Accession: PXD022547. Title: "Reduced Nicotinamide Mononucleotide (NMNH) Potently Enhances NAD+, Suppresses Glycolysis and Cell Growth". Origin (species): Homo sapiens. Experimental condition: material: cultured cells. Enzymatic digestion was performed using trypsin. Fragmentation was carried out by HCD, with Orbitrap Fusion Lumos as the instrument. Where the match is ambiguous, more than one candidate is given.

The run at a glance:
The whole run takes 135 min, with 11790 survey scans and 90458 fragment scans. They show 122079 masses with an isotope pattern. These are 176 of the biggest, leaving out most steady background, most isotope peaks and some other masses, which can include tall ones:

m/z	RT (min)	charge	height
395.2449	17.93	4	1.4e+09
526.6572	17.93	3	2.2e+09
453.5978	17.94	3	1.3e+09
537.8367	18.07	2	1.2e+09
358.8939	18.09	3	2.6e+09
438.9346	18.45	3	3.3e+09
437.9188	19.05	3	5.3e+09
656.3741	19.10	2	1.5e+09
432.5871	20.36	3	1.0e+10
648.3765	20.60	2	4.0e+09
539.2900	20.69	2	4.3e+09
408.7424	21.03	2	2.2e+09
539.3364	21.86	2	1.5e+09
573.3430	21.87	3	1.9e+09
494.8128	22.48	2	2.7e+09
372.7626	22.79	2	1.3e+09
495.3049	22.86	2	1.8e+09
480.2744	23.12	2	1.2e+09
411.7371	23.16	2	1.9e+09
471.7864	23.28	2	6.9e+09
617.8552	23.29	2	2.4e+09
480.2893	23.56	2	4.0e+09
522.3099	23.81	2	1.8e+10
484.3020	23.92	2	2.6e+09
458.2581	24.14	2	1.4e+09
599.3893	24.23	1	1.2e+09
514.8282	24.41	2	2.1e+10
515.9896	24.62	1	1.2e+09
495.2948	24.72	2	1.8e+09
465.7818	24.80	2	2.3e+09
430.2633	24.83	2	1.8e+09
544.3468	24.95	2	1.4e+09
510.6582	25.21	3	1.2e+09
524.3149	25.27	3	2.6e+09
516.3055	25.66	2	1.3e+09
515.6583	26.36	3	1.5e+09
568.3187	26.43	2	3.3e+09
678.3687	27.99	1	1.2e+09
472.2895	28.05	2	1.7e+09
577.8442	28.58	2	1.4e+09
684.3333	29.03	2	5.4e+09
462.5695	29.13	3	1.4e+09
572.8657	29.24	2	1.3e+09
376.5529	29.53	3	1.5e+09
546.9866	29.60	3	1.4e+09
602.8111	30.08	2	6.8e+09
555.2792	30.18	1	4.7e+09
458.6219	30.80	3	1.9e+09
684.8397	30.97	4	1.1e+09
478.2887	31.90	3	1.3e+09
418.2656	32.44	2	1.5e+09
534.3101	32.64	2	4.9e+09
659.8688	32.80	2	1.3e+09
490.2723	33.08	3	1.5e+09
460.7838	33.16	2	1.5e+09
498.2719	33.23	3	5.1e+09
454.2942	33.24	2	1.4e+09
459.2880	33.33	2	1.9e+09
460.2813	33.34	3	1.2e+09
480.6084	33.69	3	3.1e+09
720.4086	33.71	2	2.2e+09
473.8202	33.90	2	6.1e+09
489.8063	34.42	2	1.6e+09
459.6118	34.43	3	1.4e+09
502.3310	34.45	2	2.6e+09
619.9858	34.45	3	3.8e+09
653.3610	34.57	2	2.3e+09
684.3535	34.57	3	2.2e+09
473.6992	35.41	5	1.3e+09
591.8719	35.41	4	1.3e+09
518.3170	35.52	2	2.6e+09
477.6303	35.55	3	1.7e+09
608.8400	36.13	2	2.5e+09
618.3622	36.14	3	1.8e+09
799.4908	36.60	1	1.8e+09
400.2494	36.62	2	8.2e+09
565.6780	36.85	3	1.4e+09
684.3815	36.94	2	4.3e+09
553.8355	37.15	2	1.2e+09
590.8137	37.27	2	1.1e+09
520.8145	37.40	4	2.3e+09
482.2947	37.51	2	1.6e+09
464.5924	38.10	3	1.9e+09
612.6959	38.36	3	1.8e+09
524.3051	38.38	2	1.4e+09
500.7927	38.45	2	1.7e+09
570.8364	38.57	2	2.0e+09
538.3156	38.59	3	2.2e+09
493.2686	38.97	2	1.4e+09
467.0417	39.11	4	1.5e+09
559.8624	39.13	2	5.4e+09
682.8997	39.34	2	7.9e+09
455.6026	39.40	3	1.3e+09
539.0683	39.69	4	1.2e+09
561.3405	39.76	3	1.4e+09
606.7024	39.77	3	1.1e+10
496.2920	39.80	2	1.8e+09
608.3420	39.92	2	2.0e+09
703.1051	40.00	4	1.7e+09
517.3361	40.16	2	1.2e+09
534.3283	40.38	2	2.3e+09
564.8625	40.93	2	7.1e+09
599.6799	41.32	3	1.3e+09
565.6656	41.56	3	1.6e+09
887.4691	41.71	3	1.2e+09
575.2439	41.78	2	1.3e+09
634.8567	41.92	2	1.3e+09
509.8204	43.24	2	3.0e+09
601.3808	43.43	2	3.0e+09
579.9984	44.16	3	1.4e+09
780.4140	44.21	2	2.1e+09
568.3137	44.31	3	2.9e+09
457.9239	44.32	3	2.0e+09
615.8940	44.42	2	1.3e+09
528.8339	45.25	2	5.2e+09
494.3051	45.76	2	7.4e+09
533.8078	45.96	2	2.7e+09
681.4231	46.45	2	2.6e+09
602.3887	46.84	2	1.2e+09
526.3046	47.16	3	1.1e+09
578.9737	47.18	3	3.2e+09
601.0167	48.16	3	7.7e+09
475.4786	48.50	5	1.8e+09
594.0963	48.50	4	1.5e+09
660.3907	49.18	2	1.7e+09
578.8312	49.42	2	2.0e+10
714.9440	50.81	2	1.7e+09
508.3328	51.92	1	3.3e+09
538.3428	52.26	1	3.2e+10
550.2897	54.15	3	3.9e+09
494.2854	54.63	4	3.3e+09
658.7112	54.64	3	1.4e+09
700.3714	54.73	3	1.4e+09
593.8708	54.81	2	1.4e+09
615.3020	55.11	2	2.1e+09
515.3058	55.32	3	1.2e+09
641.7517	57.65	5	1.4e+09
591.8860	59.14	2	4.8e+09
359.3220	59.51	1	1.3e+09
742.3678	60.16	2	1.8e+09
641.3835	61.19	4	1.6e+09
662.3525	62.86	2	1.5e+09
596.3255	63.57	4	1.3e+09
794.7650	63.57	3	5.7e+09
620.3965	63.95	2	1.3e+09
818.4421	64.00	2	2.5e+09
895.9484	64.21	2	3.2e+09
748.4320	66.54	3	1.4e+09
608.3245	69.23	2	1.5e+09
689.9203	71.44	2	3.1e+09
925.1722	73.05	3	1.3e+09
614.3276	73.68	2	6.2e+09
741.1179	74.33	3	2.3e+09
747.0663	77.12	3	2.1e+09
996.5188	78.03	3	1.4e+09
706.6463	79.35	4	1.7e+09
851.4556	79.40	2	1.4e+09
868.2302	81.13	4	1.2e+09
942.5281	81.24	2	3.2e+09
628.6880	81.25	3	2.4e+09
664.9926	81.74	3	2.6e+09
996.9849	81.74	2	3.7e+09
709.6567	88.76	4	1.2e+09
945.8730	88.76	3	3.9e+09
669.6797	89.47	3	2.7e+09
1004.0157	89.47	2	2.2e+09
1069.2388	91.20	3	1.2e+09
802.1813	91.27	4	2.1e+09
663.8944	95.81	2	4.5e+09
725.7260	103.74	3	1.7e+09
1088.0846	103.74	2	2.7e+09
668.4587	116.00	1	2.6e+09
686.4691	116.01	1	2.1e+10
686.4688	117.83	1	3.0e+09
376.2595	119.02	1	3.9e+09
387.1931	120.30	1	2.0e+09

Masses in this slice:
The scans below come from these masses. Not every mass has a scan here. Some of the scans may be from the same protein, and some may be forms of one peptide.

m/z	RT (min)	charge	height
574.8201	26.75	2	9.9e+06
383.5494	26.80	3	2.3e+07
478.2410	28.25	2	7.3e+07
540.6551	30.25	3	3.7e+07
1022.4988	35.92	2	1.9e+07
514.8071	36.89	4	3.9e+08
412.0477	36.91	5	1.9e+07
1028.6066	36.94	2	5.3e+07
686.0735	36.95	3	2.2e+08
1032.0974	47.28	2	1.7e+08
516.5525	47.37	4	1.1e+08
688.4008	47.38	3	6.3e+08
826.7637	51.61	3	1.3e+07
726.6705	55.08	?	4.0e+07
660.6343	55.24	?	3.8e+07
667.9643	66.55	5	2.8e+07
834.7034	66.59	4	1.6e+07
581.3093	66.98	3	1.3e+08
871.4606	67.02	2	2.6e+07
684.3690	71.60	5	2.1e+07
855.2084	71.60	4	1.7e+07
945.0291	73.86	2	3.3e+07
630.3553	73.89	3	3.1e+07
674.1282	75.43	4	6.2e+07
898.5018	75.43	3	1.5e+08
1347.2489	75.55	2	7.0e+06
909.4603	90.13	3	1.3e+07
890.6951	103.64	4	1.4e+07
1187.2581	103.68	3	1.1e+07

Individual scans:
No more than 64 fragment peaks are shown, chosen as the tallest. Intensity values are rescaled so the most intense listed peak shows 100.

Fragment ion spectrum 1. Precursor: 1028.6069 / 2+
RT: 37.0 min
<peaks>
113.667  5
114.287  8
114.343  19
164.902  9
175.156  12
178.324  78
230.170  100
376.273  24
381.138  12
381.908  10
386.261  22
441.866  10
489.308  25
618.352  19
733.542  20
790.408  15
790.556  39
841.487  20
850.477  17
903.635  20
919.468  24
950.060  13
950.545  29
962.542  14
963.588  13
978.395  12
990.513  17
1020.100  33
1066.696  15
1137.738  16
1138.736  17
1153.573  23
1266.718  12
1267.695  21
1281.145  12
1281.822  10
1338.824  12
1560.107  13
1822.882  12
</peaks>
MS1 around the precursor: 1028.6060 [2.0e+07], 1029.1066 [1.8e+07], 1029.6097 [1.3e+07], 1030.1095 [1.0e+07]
Annotated peaks: 230.170 tag ion; 376.273 y1; 489.308 b2; 618.352 b3; 733.542 y2; 790.556 y3; 903.635 y4; 919.468 b6; 990.513 b7; 1020.100 precursor-NH3²⁺; 1066.696 y5; 1137.738 y6; 1138.736 y6 13C; 1153.573 b8
Match: MK(tmt)ETAEAYLGK(tmt)K(tmt), probability 0.99
Protein: Endoplasmic reticulum chaperone BiP (HSPA5, P11021)

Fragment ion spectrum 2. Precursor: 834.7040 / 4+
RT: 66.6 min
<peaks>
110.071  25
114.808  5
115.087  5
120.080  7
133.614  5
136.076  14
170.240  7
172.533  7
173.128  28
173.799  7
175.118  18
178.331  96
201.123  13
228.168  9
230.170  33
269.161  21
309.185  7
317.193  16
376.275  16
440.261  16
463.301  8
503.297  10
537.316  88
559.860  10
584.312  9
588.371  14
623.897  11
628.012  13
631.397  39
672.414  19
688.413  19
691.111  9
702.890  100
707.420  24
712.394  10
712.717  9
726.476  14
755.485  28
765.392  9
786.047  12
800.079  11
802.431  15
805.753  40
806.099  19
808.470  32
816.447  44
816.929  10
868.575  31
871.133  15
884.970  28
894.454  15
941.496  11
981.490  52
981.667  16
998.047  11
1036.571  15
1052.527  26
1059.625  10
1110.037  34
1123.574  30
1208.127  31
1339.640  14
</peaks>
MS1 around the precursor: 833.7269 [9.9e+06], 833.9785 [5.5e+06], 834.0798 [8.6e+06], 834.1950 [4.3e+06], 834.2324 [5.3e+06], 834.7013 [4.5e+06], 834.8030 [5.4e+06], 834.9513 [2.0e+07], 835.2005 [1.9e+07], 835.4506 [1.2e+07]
Annotated peaks: 110.071 immonium H; 120.080 immonium F; 136.076 immonium Y; 175.118 y1; 230.170 tag ion; 269.161 y5²⁺; 317.193 y6-NH3²⁺; 440.261 y4; 537.316 y5; 628.012 b14³⁺; 707.420 y7; 805.753 b19³⁺; 808.470 y8; 816.447 b12²⁺; 884.970 b13²⁺; 941.496 b14²⁺; 998.047 b15²⁺; 1036.571 y10; 1208.127 b19²⁺
Match: VYEGERPLTK(tmt)DNHLLGTFDLTGIPPAPR, probability 0.90
Protein: Endoplasmic reticulum chaperone BiP (HSPA5, P11021)

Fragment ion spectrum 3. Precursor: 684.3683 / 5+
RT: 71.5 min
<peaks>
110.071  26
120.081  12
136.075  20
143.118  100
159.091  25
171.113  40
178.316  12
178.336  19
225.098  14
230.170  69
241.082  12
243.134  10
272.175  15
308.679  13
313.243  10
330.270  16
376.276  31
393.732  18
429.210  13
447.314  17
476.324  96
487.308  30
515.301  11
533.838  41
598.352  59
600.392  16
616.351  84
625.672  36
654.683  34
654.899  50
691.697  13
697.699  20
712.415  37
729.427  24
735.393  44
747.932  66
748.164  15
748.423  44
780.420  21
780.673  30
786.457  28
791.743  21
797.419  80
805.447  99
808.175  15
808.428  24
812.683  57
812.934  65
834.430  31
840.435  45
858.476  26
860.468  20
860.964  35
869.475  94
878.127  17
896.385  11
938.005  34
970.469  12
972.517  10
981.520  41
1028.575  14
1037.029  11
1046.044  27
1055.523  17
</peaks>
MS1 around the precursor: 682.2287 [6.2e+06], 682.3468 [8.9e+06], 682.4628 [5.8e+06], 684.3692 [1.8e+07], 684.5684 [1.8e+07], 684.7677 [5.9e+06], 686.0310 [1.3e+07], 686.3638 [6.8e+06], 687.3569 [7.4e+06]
Annotated peaks: 110.071 immonium H; 120.081 immonium F; 143.118 a2; 159.091 immonium W; 171.113 b2; 225.098 int SH; 230.170 tag ion; 243.134 int IE; 376.276 y1; 393.732 b5²⁺; 447.314 y2; 476.324 y4²⁺; 487.308 int EK(tmt); 533.838 y5²⁺; 598.352 y6²⁺; 600.392 int EK(tmt)I; 616.351 int EEK(tmt); 625.672 y12³⁺; 654.683 y13³⁺; 654.899 y7²⁺; 697.699 y14³⁺; 712.415 y8²⁺; 735.393 y15³⁺; 747.932 y9²⁺; 786.457 b5; 797.419 y16³⁺; 805.447 y10²⁺; 840.435 y17³⁺; 860.468 y11-H2O²⁺; 860.964 y11-NH3²⁺; 869.475 y11²⁺; 878.127 y18³⁺; 938.005 y12²⁺; 972.517 y13-H2O²⁺; 981.520 y13²⁺; 1028.575 b7; 1037.029 y14-H2O²⁺; 1046.044 y14²⁺; 1055.523 b16²⁺
Match: AVEEK(tmt)IEWLESHQDADIEDFK(tmt)AK(tmt), probability 0.99
Protein: Endoplasmic reticulum chaperone BiP (HSPA5, P11021)

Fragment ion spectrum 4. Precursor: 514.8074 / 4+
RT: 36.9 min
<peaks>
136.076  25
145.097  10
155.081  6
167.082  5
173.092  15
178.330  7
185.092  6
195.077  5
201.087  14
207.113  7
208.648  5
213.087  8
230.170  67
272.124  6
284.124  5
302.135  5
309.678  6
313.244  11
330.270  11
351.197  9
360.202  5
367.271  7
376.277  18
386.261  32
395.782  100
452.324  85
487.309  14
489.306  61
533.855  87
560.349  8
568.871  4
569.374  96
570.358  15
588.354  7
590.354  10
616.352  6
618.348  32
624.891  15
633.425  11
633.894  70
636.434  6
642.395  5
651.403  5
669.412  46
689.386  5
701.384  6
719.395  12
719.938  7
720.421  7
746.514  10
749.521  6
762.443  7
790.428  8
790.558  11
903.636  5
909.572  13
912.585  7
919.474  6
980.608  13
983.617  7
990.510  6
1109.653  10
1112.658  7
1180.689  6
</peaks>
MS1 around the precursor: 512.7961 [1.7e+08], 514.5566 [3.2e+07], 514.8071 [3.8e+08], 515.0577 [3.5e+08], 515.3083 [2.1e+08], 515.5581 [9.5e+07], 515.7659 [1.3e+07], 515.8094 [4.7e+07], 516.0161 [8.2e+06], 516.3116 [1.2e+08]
Same neutral mass as scan 1, at another charge and at about the same time. Shared peaks include that scan's b2, b3, b6, b7, y1, y3 and y4.
Annotated peaks: 136.076 immonium Y; 145.097 int TA-CO; 155.081 int TA-H2O; 173.092 int TA; 201.087 int AE; 230.170 tag ion; 272.124 int AEA; 284.124 int ETA-H2O; 302.135 int ETA; 309.678 b3²⁺; 351.197 b4-H2O²⁺; 360.202 b4²⁺; 367.271 y2²⁺; 376.277 y1; 395.782 y3²⁺; 452.324 y4²⁺; 487.309 int K(tmt)E; 489.306 b2; 533.855 y5²⁺; 569.374 y6²⁺; 588.354 int K(tmt)ET; 590.354 a3; 618.348 b3; 624.891 y7-H2O²⁺; 633.894 y7²⁺; 642.395 y11³⁺; 669.412 y8²⁺; 701.384 b4-H2O; 719.395 b4; 719.938 y9²⁺; 762.443 a5; 790.428 b5; 790.558 y3; 903.636 y4; 919.474 b6; 990.510 b7
Match: MK(tmt)ETAEAYLGK(tmt)K(tmt), probability 0.99
Protein: Endoplasmic reticulum chaperone BiP (HSPA5, P11021)

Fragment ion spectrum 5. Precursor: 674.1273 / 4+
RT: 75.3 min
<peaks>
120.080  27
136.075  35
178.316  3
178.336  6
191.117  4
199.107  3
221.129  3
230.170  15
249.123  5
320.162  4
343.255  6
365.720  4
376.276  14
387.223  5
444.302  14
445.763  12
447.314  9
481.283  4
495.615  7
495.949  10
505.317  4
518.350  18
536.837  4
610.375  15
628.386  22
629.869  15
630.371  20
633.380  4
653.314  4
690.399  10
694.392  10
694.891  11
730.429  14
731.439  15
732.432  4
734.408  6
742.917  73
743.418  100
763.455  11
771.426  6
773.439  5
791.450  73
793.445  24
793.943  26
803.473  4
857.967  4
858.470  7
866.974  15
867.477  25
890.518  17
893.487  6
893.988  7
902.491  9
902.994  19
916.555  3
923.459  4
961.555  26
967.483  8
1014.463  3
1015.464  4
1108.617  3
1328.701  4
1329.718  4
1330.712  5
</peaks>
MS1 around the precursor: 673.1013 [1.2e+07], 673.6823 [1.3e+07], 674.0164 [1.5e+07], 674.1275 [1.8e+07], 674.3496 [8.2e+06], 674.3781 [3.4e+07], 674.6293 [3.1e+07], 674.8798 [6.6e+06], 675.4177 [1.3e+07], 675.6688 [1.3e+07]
Annotated peaks: 120.080 immonium F; 136.075 immonium Y; 199.107 int TP; 221.129 int FT-CO; 230.170 tag ion; 249.123 int FT; 320.162 int AFT; 343.255 b1; 376.276 y1; 444.302 b2; 447.314 y2; 495.615 y12³⁺; 495.949 y12³⁺ 13C; 518.350 y3; 536.837 y8²⁺; 610.375 b4-H2O; 628.386 b4; 629.869 y10²⁺; 630.371 y10²⁺ 13C; 633.380 y4; 690.399 y5; 694.392 y11²⁺; 694.891 y11²⁺ 13C; 734.408 y12-NH3²⁺; 742.917 y12²⁺; 743.418 y12²⁺ 13C; 763.455 a5; 773.439 b5-H2O; 791.450 b5; 793.445 y13²⁺; 793.943 y13²⁺ 13C; 857.967 y14-H2O²⁺; 858.470 y14-NH3²⁺; 866.974 y14²⁺; 867.477 y14²⁺ 13C; 890.518 b6; 893.487 y15-H2O²⁺; 893.988 y15-NH3²⁺; 902.491 y15²⁺; 961.555 b7; 1108.617 b8
Match: (tmt)-ITPSYVAFTPEGERLIGDAAK(tmt), probability 0.99
Protein: Endoplasmic reticulum chaperone BiP (HSPA5, P11021)

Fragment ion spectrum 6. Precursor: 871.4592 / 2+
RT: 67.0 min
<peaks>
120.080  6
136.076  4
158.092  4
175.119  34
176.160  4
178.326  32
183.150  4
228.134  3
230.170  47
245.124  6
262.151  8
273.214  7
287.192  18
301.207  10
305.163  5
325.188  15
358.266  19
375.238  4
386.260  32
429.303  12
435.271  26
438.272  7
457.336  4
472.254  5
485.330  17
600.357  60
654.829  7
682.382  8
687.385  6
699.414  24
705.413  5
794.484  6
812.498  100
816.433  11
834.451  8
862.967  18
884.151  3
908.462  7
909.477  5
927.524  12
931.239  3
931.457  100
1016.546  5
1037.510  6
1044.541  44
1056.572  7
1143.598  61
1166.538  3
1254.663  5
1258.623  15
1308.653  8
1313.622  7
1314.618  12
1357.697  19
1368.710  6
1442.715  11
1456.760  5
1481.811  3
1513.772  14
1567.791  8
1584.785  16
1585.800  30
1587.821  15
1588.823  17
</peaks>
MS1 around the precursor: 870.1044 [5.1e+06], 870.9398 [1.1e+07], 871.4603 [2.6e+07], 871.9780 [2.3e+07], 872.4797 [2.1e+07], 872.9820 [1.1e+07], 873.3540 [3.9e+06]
Annotated peaks: 120.080 immonium F; 158.092 y1-NH3; 175.119 y1; 230.170 tag ion; 305.163 y2-NH3; 429.303 b2; 435.271 y3; 705.413 b4; 816.433 b5-H2O; 834.451 b5; 908.462 y7; 1037.510 y8; 1044.541 b7-NH3; 1166.538 y9; 1313.622 y10; 1567.791 b11
Match: AK(tmt)FEELNMDLFR, probability 0.99
Protein: Endoplasmic reticulum chaperone BiP (HSPA5, P11021)

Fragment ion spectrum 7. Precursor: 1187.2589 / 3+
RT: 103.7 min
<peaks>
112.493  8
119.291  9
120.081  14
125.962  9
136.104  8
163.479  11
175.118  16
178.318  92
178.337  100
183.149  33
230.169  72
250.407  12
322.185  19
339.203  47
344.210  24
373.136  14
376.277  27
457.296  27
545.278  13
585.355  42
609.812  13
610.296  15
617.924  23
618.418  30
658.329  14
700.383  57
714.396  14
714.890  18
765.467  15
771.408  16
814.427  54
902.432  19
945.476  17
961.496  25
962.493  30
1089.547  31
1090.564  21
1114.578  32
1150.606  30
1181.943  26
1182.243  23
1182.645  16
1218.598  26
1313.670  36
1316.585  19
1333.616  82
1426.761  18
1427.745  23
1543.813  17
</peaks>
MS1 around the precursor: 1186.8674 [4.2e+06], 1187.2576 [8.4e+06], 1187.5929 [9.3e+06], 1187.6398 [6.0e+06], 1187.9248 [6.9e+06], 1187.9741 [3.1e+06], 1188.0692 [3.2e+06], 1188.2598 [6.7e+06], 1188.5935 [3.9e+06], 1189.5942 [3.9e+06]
Annotated peaks: 120.081 immonium F; 175.118 y1; 230.169 tag ion; 339.203 int PIQ; 344.210 b1; 373.136 int QED; 457.296 b2; 585.355 b3; 700.383 b4; 814.427 b5; 961.496 b6; 962.493 b6 13C; 1089.547 b7; 1150.606 y7; 1218.598 b8; 1313.670 y8; 1316.585 b9-NH3; 1333.616 b9; 1426.761 y9
Match: (tmt)-NLQDNFQEDPIQMSMIIYSC(cam)LK(tmt)EER, probability 0.99
Protein: Signal transducer and activator of transcription 1-alpha/beta (STAT1, P42224)

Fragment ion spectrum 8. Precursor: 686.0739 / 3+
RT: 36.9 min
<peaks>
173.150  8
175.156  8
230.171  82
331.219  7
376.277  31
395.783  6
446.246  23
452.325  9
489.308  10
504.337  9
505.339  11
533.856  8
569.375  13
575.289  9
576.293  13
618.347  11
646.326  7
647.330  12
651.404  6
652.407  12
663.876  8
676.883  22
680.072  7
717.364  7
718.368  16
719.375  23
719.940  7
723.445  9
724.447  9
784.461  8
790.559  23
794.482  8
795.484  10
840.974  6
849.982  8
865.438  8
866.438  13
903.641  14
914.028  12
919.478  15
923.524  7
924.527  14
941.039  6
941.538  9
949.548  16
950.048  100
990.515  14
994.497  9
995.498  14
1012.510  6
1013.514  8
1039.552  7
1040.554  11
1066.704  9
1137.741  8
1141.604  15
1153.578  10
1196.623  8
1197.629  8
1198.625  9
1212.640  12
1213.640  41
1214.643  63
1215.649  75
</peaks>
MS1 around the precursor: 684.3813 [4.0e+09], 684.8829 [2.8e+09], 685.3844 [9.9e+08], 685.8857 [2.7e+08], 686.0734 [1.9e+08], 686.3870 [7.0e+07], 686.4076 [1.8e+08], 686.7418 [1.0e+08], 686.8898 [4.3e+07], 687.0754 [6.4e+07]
Same neutral mass as scan 1, at another charge and at about the same time. Recurring here: that scan's b6, b7, b8, y1, y3, y4, y5 and y6.
Annotated peaks: 230.171 tag ion; 376.277 y1; 395.783 y3²⁺; 452.325 y4²⁺; 489.308 b2; 533.856 y5²⁺; 569.375 y6²⁺; 618.347 b3; 680.072 precursor-H2O³⁺; 719.940 y9²⁺; 784.461 y10²⁺; 790.559 y3; 840.974 b11²⁺; 903.641 y4; 919.478 b6; 990.515 b7; 1066.704 y5; 1137.741 y6; 1153.578 b8
Match: MK(tmt)ETAEAYLGK(tmt)K(tmt), probability 0.99
Protein: Endoplasmic reticulum chaperone BiP (HSPA5, P11021)

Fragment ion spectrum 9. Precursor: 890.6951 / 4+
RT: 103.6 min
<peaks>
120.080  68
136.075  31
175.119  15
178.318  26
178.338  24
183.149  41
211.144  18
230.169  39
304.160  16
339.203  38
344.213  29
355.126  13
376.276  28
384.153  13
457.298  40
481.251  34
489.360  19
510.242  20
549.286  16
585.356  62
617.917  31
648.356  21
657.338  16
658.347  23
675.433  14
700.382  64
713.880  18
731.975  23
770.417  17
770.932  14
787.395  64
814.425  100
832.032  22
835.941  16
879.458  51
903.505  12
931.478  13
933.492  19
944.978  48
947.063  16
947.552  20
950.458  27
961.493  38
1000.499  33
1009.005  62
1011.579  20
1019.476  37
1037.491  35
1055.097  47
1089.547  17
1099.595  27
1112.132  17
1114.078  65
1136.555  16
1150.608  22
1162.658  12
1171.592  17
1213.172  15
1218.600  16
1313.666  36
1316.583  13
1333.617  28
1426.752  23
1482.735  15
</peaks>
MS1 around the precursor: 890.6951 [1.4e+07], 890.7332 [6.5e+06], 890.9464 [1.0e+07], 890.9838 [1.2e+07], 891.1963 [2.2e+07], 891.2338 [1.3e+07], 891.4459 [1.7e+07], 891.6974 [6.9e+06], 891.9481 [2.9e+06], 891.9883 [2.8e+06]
Same neutral mass as scan 7, in a different charge state and at about the same time. Shared peaks include that scan's b6, b7, b8, b9, y1, y7, y8 and y9.
Annotated peaks: 120.080 immonium F; 136.075 immonium Y; 175.119 y1; 183.149 int PI-CO; 211.144 int PI; 230.169 tag ion; 304.160 y2; 339.203 int PIQ; 344.213 b1; 457.298 b2; 585.356 b3; 657.338 y8²⁺; 700.382 b4; 713.880 y9²⁺; 770.417 y10²⁺; 814.425 b5; 835.941 y11²⁺; 879.458 y12²⁺; 933.492 a6; 944.978 y13²⁺; 961.493 b6; 1000.499 y14-NH3²⁺; 1009.005 y14²⁺; 1089.547 b7; 1114.078 y16²⁺; 1150.608 y7; 1171.592 y17²⁺; 1218.600 b8; 1313.666 y8; 1316.583 b9-NH3; 1333.617 b9; 1426.752 y9
Match: (tmt)-NLQDNFQEDPIQMSMIIYSC(cam)LK(tmt)EER, probability 0.99
Protein: Signal transducer and activator of transcription 1-alpha/beta (STAT1, P42224)
Probably mixed in: (tmt)-WGGQEYSVTTLSEDDTVLDLK(tmt)QFLK(tmt) (4+), giving 376.276 y1; 489.360 y2; 658.347 b4; 787.395 b5; 950.458 b6; 1037.491 b7; 1136.555 b8

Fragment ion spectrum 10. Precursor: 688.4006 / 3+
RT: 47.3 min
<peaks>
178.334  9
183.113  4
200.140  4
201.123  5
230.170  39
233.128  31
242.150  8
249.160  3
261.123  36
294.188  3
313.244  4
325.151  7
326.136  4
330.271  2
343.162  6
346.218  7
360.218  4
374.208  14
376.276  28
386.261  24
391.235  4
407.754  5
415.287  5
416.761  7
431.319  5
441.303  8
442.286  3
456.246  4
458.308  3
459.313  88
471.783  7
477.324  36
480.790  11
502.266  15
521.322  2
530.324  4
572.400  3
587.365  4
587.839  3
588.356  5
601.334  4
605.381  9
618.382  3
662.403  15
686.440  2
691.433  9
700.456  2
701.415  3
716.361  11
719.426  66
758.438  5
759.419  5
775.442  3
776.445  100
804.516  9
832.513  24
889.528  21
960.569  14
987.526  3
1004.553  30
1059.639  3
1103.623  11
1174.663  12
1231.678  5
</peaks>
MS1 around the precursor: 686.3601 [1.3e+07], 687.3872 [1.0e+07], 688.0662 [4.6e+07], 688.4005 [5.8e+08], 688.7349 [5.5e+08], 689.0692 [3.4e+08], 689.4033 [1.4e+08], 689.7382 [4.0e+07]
Annotated peaks: 230.170 tag ion; 233.128 int PY-CO; 242.150 int IQ; 261.123 int PY; 294.188 y3-H2O²⁺; 343.162 int QVD; 360.218 b4²⁺; 374.208 int PYI; 376.276 y1; 407.754 b5-H2O²⁺; 416.761 b5²⁺; 431.319 a2; 441.303 b2-H2O; 442.286 b2-NH3; 456.246 int IQVD; 459.313 b2; 471.783 b6-H2O²⁺; 477.324 y2; 480.790 b6²⁺; 502.266 int PYIQ; 521.322 b7-H2O²⁺; 530.324 b7²⁺; 587.365 y3-H2O; 587.839 b8²⁺; 588.356 y3-NH3; 601.334 int PYIQV; 605.381 y3; 618.382 int K(tmt)PY; 662.403 y4; 691.433 a4; 701.415 b4-H2O; 716.361 int PYIQVD; 719.426 b4; 758.438 y6-H2O; 759.419 y6-NH3; 776.445 y6; 804.516 a5; 832.513 b5; 889.528 y7; 960.569 b6; 987.526 y8-NH3; 1004.553 y8; 1059.639 b7; 1103.623 y9; 1174.663 b8; 1231.678 y10
Match: TK(tmt)PYIQVDIGGGQTK(tmt), probability 0.99
Protein: Endoplasmic reticulum chaperone BiP (HSPA5, P11021)

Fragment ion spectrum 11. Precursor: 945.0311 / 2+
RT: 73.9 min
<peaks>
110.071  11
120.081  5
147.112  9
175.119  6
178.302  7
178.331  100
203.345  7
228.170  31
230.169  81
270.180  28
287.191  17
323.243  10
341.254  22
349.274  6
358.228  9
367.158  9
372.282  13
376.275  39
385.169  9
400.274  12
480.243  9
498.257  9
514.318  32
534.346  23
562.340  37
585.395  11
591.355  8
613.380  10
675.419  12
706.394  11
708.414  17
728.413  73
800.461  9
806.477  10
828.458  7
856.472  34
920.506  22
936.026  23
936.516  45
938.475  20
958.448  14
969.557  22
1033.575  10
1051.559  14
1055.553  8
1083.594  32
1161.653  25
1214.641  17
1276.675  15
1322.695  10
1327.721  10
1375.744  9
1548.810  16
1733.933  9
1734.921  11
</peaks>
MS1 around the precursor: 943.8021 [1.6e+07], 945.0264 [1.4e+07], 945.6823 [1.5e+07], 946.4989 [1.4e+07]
Annotated peaks: 230.169 tag ion; 287.191 b1; 372.282 a2; 376.275 y1; 400.274 b2; 514.318 b3; 562.340 y3; 585.395 a4; 613.380 b4; 675.419 y4; 728.413 b5; 856.472 b6; 920.506 y6; 936.026 precursor-H2O²⁺; 936.516 precursor-NH3²⁺; 969.557 b7; 1083.594 b8; 1161.653 y8; 1214.641 b9; 1276.675 y9; 1327.721 b10; 1375.744 y10
Match: (tmt)-GLNVDQLNMLGEK(tmt), probability 0.99
Protein: Signal transducer and activator of transcription 1-alpha/beta (STAT1, P42224)

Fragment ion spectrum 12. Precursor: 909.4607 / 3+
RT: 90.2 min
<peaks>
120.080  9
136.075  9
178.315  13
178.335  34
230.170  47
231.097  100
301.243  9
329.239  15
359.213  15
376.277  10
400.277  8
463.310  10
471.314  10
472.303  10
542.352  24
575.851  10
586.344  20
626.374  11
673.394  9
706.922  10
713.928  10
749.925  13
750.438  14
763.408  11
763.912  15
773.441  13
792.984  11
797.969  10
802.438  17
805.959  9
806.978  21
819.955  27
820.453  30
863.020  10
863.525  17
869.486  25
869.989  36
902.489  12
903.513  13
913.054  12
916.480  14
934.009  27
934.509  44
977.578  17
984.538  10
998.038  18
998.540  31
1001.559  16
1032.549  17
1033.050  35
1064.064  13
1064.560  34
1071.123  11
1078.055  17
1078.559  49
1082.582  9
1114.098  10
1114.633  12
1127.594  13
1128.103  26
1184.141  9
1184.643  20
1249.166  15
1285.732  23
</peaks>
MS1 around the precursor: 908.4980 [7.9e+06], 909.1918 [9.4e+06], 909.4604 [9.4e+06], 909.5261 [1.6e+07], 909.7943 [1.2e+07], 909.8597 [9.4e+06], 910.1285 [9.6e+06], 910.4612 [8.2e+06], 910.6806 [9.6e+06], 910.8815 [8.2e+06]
Annotated peaks: 230.170 tag ion; 231.097 y2; 301.243 a1; 329.239 b1; 400.277 b2; 471.314 b3; 542.352 b4; 673.394 b5; 763.408 b12²⁺; 763.912 b12²⁺ 13C; 802.438 b6; 819.955 b13²⁺; 820.453 b13²⁺ 13C; 869.486 b14²⁺; 869.989 b14²⁺ 13C; 916.480 b7; 934.009 b15²⁺; 934.509 b15²⁺ 13C; 998.038 b16²⁺; 998.540 b16²⁺ 13C; 1078.055 b17²⁺; 1127.594 b9; 1184.141 b19²⁺; 1184.643 b19²⁺ 13C
Match: (tmt)-VAAAMENPNLREIVEQC(cam)VLEPD, probability 0.99
Protein: Cytosolic iron-sulfur assembly component 2A (CIAO2A, Q9H5X1)

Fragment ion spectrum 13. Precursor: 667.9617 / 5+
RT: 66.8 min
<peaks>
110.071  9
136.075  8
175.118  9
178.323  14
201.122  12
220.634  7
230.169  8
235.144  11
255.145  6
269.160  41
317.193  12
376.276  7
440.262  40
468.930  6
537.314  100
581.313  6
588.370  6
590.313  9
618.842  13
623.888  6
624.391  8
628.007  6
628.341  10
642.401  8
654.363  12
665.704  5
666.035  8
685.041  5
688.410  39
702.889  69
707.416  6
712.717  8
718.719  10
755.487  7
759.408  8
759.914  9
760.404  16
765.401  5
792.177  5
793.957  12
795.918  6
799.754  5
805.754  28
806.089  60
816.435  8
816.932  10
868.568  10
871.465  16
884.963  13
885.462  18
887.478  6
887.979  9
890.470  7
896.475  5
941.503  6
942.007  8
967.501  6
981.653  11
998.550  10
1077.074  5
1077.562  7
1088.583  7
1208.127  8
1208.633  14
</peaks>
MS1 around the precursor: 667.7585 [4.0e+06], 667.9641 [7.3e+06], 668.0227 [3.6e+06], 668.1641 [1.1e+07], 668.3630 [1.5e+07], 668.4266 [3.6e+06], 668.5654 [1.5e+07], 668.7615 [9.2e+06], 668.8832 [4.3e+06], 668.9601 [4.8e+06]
The same neutral mass as scan 2, in a different charge state and at about the same time. Shared peaks include that scan's b14³⁺, b19²⁺, b19³⁺, y1, y4, y5, y5²⁺ and y7.
Annotated peaks: 110.071 immonium H; 136.075 immonium Y; 175.118 y1; 220.634 y4²⁺; 230.169 tag ion; 235.144 a2; 255.145 y2-NH3; 269.160 y5²⁺; 317.193 y6-NH3²⁺; 440.262 y4; 537.314 y5; 590.313 b13³⁺; 628.007 b14³⁺; 628.341 b14³⁺ 13C; 665.704 b15³⁺; 666.035 b15³⁺ 13C; 707.416 y7; 759.408 b11²⁺; 759.914 b11²⁺ 13C; 805.754 b19³⁺; 806.089 b19³⁺ 13C; 816.435 b12²⁺; 816.932 b12²⁺ 13C; 884.963 b13²⁺; 885.462 b13²⁺ 13C; 941.503 b14²⁺; 942.007 b14²⁺ 13C; 967.501 y18²⁺; 998.550 b25³⁺; 1077.074 b17²⁺; 1208.127 b19²⁺; 1208.633 b19²⁺ 13C
Match: VYEGERPLTK(tmt)DNHLLGTFDLTGIPPAPR, probability 0.90
Protein: Endoplasmic reticulum chaperone BiP (HSPA5, P11021)

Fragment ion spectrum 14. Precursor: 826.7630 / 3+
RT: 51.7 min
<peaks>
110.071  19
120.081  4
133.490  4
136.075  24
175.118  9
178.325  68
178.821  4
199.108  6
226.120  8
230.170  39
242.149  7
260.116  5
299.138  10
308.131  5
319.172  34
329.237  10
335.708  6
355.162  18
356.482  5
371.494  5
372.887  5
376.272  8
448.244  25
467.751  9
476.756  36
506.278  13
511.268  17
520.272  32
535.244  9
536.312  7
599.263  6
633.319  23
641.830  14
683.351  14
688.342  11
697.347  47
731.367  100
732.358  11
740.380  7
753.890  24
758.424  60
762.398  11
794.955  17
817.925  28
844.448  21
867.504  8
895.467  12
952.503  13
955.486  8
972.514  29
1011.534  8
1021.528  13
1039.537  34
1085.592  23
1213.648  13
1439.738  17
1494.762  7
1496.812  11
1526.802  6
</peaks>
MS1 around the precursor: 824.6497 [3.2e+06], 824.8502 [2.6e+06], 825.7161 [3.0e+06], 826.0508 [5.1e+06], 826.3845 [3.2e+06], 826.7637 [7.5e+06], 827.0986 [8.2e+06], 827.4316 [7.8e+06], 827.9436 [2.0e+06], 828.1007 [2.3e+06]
Annotated peaks: 110.071 immonium H; 175.118 y1; 230.170 tag ion; 242.149 int QL; 319.172 y3; 329.237 b1; 355.162 int PEQ; 448.244 b6²⁺; 467.751 b7-H2O²⁺; 476.756 b7²⁺; 511.268 b8-H2O²⁺; 520.272 b8²⁺; 535.244 y5; 633.319 b10²⁺; 688.342 b11-H2O²⁺; 697.347 b11²⁺; 731.367 y7; 753.890 b12²⁺; 758.424 b5; 817.925 b13²⁺; 844.448 y8; 952.503 b7; 955.486 y9-NH3; 972.514 y9; 1011.534 a8; 1021.528 b8-H2O; 1039.537 b8; 1085.592 y10; 1213.648 y11; 1439.738 y13
Match: (tmt)-VVNTDHGSPEQLQIPVTDSGR, probability 0.99
Protein: Splicing regulator SDE2 (SDE2, Q6IQ49)

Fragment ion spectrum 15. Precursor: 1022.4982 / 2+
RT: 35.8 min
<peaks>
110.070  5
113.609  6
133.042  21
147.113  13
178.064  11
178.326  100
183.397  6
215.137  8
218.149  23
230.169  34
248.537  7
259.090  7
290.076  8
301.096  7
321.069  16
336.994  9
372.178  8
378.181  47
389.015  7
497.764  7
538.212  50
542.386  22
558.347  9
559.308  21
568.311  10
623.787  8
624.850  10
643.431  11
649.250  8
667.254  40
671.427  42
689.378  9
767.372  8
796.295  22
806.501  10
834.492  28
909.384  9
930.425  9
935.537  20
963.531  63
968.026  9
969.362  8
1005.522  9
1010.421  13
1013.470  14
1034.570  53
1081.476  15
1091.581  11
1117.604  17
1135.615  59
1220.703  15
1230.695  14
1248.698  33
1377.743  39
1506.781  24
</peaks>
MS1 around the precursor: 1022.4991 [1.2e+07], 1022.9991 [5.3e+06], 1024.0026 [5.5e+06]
Annotated peaks: no assignments
Match: none found

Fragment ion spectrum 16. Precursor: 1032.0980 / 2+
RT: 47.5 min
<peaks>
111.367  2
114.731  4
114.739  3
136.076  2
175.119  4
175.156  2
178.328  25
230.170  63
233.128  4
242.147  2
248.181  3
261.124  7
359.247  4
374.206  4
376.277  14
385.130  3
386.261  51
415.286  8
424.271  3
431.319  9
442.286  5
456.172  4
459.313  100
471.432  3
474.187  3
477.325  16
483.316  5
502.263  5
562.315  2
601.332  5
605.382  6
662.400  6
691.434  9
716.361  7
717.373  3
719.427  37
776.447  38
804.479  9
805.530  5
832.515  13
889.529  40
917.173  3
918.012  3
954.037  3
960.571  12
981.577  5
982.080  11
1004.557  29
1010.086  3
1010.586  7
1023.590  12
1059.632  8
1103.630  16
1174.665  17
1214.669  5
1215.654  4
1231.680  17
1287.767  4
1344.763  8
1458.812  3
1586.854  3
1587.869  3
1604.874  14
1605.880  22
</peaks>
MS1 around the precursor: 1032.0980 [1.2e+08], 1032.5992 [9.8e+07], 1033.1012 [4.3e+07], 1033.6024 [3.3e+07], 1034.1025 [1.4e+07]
Same neutral mass as scan 10, at another charge and at about the same time. Shared peaks include scan 10's y2, y3, y4, y6, y7, y8, y9 and y10.
Annotated peaks: 136.076 immonium Y; 230.170 tag ion; 233.128 int PY-CO; 261.124 int PY; 359.247 y1-NH3; 374.206 int PYI; 376.277 y1; 431.319 a2; 442.286 b2-NH3; 459.313 b2; 477.325 y2; 502.263 int PYIQ; 601.332 int PYIQV; 605.382 y3; 662.400 y4; 691.434 a4; 716.361 int PYIQVD; 719.427 b4; 776.447 y6; 832.515 b5; 889.529 y7; 960.571 b6; 981.577 y14²⁺; 982.080 y14²⁺ 13C; 1004.557 y8; 1023.590 precursor-NH3²⁺; 1059.632 b7; 1103.630 y9; 1174.665 b8; 1214.669 y10-NH3; 1231.680 y10; 1287.767 b9; 1344.763 b10; 1458.812 b12; 1586.854 b13; 1587.869 y13-NH3; 1604.874 y13; 1605.880 y13 13C
Match: TK(tmt)PYIQVDIGGGQTK(tmt), probability 0.99
Protein: Endoplasmic reticulum chaperone BiP (HSPA5, P11021)

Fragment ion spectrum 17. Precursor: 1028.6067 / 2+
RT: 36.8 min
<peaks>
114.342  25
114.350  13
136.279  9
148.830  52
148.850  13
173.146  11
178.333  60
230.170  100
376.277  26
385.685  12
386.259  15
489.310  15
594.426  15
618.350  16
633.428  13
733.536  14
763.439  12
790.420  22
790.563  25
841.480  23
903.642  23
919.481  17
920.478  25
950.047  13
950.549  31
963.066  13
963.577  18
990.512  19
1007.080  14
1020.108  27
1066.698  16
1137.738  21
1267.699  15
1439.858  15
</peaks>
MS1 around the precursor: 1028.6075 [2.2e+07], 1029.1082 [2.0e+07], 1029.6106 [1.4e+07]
The same precursor as scan 1 and at about the same time. Recurring here: that scan's b6, b7, y1, y2, y3, y4, y5 and y6.
Annotated peaks: 230.170 tag ion; 376.277 y1; 489.310 b2; 618.350 b3; 733.536 y2; 790.420 b5; 790.563 y3; 903.642 y4; 919.481 b6; 990.512 b7; 1020.108 precursor-NH3²⁺; 1066.698 y5; 1137.738 y6
Match: MK(tmt)ETAEAYLGK(tmt)K(tmt), probability 0.99
Protein: Endoplasmic reticulum chaperone BiP (HSPA5, P11021)

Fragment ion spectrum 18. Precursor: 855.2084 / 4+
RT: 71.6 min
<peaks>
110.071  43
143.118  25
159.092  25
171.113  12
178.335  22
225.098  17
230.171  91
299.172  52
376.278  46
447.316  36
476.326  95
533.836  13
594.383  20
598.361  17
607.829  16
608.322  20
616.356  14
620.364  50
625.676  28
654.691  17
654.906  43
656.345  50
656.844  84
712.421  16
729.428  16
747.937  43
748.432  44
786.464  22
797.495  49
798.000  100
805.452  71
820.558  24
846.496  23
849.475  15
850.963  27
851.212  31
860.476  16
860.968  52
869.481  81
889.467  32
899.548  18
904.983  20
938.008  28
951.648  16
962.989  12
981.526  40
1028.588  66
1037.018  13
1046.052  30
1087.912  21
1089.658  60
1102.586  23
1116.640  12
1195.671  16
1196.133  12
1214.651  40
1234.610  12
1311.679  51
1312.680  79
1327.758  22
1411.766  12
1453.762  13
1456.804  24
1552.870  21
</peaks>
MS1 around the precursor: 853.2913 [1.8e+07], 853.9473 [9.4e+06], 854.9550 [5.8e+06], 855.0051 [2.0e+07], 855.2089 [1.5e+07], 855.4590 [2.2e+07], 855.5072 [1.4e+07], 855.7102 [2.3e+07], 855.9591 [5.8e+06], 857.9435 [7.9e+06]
Same neutral mass as scan 3, at another charge and at about the same time. Shared peaks include scan 3's y9²⁺, y10²⁺, y11²⁺, y12²⁺, y12³⁺, y13²⁺, y13³⁺ and y14²⁺.
Annotated peaks: 110.071 immonium H; 143.118 a2; 159.092 immonium W; 171.113 b2; 225.098 int SH; 230.171 tag ion; 376.278 y1; 447.316 y2; 476.326 y4²⁺; 533.836 y5²⁺; 598.361 y6²⁺; 607.829 b8²⁺; 616.356 int EEK(tmt); 620.364 int DFK(tmt); 625.676 y12³⁺; 654.691 y13³⁺; 654.906 y7²⁺; 712.421 y8²⁺; 747.937 y9²⁺; 748.432 y9²⁺ 13C; 786.464 b5; 805.452 y10²⁺; 850.963 precursor-NH3⁴⁺; 851.212 precursor-NH3⁴⁺ 13C; 860.476 y11-H2O²⁺; 860.968 y11-NH3²⁺; 869.481 y11²⁺; 899.548 b6; 904.983 b13²⁺; 938.008 y12²⁺; 951.648 y4; 981.526 y13²⁺; 1028.588 b7; 1046.052 y14²⁺; 1102.586 y15²⁺; 1214.651 b8; 1327.758 b9; 1456.804 b10
Match: AVEEK(tmt)IEWLESHQDADIEDFK(tmt)AK(tmt), probability 0.98
Protein: Endoplasmic reticulum chaperone BiP (HSPA5, P11021)

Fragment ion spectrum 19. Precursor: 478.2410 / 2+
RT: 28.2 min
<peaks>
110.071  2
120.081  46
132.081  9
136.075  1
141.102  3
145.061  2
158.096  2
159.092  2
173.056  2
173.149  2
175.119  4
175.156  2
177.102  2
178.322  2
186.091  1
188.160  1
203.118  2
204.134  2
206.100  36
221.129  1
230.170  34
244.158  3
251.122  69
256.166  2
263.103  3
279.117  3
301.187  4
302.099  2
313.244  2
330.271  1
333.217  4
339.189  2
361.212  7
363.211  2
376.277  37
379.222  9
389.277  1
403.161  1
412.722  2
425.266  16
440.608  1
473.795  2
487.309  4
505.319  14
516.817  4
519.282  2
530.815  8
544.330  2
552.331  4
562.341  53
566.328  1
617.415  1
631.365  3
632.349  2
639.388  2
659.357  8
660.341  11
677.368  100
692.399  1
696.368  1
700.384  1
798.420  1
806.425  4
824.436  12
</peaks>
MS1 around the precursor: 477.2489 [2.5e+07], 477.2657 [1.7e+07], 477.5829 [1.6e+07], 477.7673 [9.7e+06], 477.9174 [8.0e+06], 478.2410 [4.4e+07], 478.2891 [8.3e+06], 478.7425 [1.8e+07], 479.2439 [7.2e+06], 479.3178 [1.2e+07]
Annotated peaks: no assignments
Match: no confident match

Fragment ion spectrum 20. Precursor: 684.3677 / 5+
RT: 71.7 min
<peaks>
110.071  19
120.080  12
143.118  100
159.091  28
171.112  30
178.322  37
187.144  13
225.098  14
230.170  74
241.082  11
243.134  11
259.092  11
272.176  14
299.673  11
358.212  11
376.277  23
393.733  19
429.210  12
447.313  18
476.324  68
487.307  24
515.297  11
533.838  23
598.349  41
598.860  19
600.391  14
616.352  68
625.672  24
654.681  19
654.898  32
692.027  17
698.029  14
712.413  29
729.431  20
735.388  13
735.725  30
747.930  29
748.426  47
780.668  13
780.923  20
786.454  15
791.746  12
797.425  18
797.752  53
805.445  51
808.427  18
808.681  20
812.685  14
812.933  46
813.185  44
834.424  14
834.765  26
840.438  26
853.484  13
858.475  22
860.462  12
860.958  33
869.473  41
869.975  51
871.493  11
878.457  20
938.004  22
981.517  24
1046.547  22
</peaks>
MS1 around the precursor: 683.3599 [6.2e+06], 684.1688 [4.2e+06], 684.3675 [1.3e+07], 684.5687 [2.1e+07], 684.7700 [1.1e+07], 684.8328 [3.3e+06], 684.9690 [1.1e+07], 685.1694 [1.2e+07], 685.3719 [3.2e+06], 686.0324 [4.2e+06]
Same neutral mass as scan 18, at another charge and at about the same time. Shared peaks include scan 18's y8²⁺, y9²⁺, y10²⁺, y11²⁺, y12²⁺, y12³⁺, y13²⁺ and y13³⁺.
Annotated peaks: 110.071 immonium H; 120.080 immonium F; 143.118 a2; 159.091 immonium W; 171.112 b2; 225.098 int SH; 230.170 tag ion; 241.082 int EE-H2O; 243.134 int IE; 259.092 int EE; 376.277 y1; 393.733 b5²⁺; 429.210 int IEW; 447.313 y2; 476.324 y4²⁺; 487.307 int EK(tmt); 533.838 y5²⁺; 598.349 y6²⁺; 600.391 int EK(tmt)I; 616.352 int EEK(tmt); 625.672 y12³⁺; 654.681 y13³⁺; 654.898 y7²⁺; 712.413 y8²⁺; 729.431 int EEK(tmt)I; 735.388 y15³⁺; 735.725 y15³⁺ 13C; 747.930 y9²⁺; 748.426 y9²⁺ 13C; 786.454 b5; 797.425 y16³⁺; 805.445 y10²⁺; 840.438 y17³⁺; 860.462 y11-H2O²⁺; 860.958 y11-NH3²⁺; 869.473 y11²⁺; 869.975 y11²⁺ 13C; 938.004 y12²⁺; 981.517 y13²⁺
Match: AVEEK(tmt)IEWLESHQDADIEDFK(tmt)AK(tmt), probability 0.99
Protein: Endoplasmic reticulum chaperone BiP (HSPA5, P11021)

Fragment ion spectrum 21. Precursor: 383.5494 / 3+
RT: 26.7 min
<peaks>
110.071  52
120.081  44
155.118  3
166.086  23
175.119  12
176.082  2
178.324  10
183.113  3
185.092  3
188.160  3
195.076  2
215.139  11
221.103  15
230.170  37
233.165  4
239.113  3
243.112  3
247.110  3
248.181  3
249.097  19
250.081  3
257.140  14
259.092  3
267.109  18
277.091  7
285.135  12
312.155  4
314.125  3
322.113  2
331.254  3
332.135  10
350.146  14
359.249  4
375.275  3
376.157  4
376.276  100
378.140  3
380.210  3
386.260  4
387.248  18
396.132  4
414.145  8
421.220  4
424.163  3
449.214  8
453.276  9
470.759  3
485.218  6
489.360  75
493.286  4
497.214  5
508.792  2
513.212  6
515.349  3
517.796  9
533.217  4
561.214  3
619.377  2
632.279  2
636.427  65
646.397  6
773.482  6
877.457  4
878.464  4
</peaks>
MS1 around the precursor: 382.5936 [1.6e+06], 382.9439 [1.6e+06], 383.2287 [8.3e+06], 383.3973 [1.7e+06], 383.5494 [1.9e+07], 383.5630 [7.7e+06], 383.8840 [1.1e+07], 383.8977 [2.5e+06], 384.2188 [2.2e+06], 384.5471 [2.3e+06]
Annotated peaks: 110.071 immonium H; 120.081 immonium F; 183.113 b2-CH4SO; 230.170 tag ion; 239.113 int EH-CO; 247.110 b2; 249.097 int EH-H2O; 257.140 int HF-CO; 267.109 int EH; 285.135 int HF; 312.155 b3-CH4SO; 359.249 y1-NH3; 376.157 b3; 376.276 y1; 387.248 y4²⁺; 396.132 int M(ox)EH-H2O; 414.145 int M(ox)EH; 449.214 b4-CH4SO; 485.218 a4; 489.360 y2; 513.212 b4; 561.214 int M(ox)EHF; 636.427 y3; 773.482 y4
Match: VM(ox)EHFIK(tmt), probability 0.95
Protein: Endoplasmic reticulum chaperone BiP (HSPA5, P11021)

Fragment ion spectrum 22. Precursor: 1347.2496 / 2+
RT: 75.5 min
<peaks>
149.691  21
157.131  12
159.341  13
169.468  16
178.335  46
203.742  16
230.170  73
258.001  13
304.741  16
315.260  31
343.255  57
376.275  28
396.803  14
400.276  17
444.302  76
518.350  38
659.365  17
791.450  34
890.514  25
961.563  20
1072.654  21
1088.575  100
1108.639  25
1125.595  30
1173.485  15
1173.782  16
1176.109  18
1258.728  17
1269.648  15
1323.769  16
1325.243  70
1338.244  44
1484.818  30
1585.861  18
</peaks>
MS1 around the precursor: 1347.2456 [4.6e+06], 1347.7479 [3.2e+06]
Same neutral mass as scan 5, at another charge and at about the same time. Recurring here: scan 5's b1, b2, b5, b6, b7, b8, y1 and y3.
Annotated peaks: 230.170 tag ion; 315.260 a1; 343.255 b1; 376.275 y1; 444.302 b2; 518.350 y3; 791.450 b5; 890.514 b6; 961.563 b7; 1072.654 y8; 1088.575 b18²⁺; 1108.639 b8; 1125.595 y19²⁺; 1176.109 y20²⁺; 1258.728 y10; 1338.244 precursor-H2O²⁺; 1484.818 y12; 1585.861 y13
Match: (tmt)-ITPSYVAFTPEGERLIGDAAK(tmt), probability 0.99
Protein: Endoplasmic reticulum chaperone BiP (HSPA5, P11021)

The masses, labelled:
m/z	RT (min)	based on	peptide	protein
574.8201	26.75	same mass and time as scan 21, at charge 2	VM(ox)EHFIK(tmt)	HSPA5
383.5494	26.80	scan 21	VM(ox)EHFIK(tmt)	HSPA5
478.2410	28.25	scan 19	unlabelled	-
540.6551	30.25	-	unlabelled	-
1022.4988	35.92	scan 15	unlabelled	-
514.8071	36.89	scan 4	MK(tmt)ETAEAYLGK(tmt)K(tmt)	HSPA5
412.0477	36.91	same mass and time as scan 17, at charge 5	MK(tmt)ETAEAYLGK(tmt)K(tmt)	HSPA5
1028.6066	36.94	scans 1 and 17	MK(tmt)ETAEAYLGK(tmt)K(tmt)	HSPA5
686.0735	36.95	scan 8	MK(tmt)ETAEAYLGK(tmt)K(tmt)	HSPA5
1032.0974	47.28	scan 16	TK(tmt)PYIQVDIGGGQTK(tmt)	HSPA5
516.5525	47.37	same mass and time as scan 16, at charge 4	TK(tmt)PYIQVDIGGGQTK(tmt)	HSPA5
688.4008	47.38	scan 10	TK(tmt)PYIQVDIGGGQTK(tmt)	HSPA5
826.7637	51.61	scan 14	(tmt)-VVNTDHGSPEQLQIPVTDSGR	SDE2
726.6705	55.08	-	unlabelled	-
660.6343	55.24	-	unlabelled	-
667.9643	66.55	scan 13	VYEGERPLTK(tmt)DNHLLGTFDLTGIPPAPR	HSPA5
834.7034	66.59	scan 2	VYEGERPLTK(tmt)DNHLLGTFDLTGIPPAPR	HSPA5
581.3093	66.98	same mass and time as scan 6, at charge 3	AK(tmt)FEELNMDLFR	HSPA5
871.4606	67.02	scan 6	AK(tmt)FEELNMDLFR	HSPA5
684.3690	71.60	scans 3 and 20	AVEEK(tmt)IEWLESHQDADIEDFK(tmt)AK(tmt)	HSPA5
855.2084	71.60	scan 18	AVEEK(tmt)IEWLESHQDADIEDFK(tmt)AK(tmt)	HSPA5
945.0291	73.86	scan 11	(tmt)-GLNVDQLNMLGEK(tmt)	STAT1
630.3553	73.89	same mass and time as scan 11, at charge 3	(tmt)-GLNVDQLNMLGEK(tmt)	STAT1
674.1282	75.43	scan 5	(tmt)-ITPSYVAFTPEGERLIGDAAK(tmt)	HSPA5
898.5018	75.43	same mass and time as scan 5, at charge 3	(tmt)-ITPSYVAFTPEGERLIGDAAK(tmt)	HSPA5
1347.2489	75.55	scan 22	(tmt)-ITPSYVAFTPEGERLIGDAAK(tmt)	HSPA5
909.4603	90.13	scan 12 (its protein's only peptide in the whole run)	(tmt)-VAAAMENPNLREIVEQC(cam)VLEPD	CIAO2A (rests on one peptide)
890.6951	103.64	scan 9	(tmt)-NLQDNFQEDPIQMSMIIYSC(cam)LK(tmt)EER	STAT1
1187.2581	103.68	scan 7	(tmt)-NLQDNFQEDPIQMSMIIYSC(cam)LK(tmt)EER	STAT1

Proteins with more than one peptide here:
- Scans 1, 2, 3, 4, 5, 6, 8, 10, 13, 16, 17, 18, 20, 21 and 22: 7 peptides of Endoplasmic reticulum chaperone BiP (HSPA5, P11021). These scans cover residues 61-81, 124-138, 153-164, 262-268, 325-336, 465-492 and 597-619 of its 654 residues.
- Scans 7, 9 and 11: 2 peptides of Signal transducer and activator of transcription 1-alpha/beta (STAT1, P42224). These scans cover residues 89-113 and 513-525 of its 750 residues.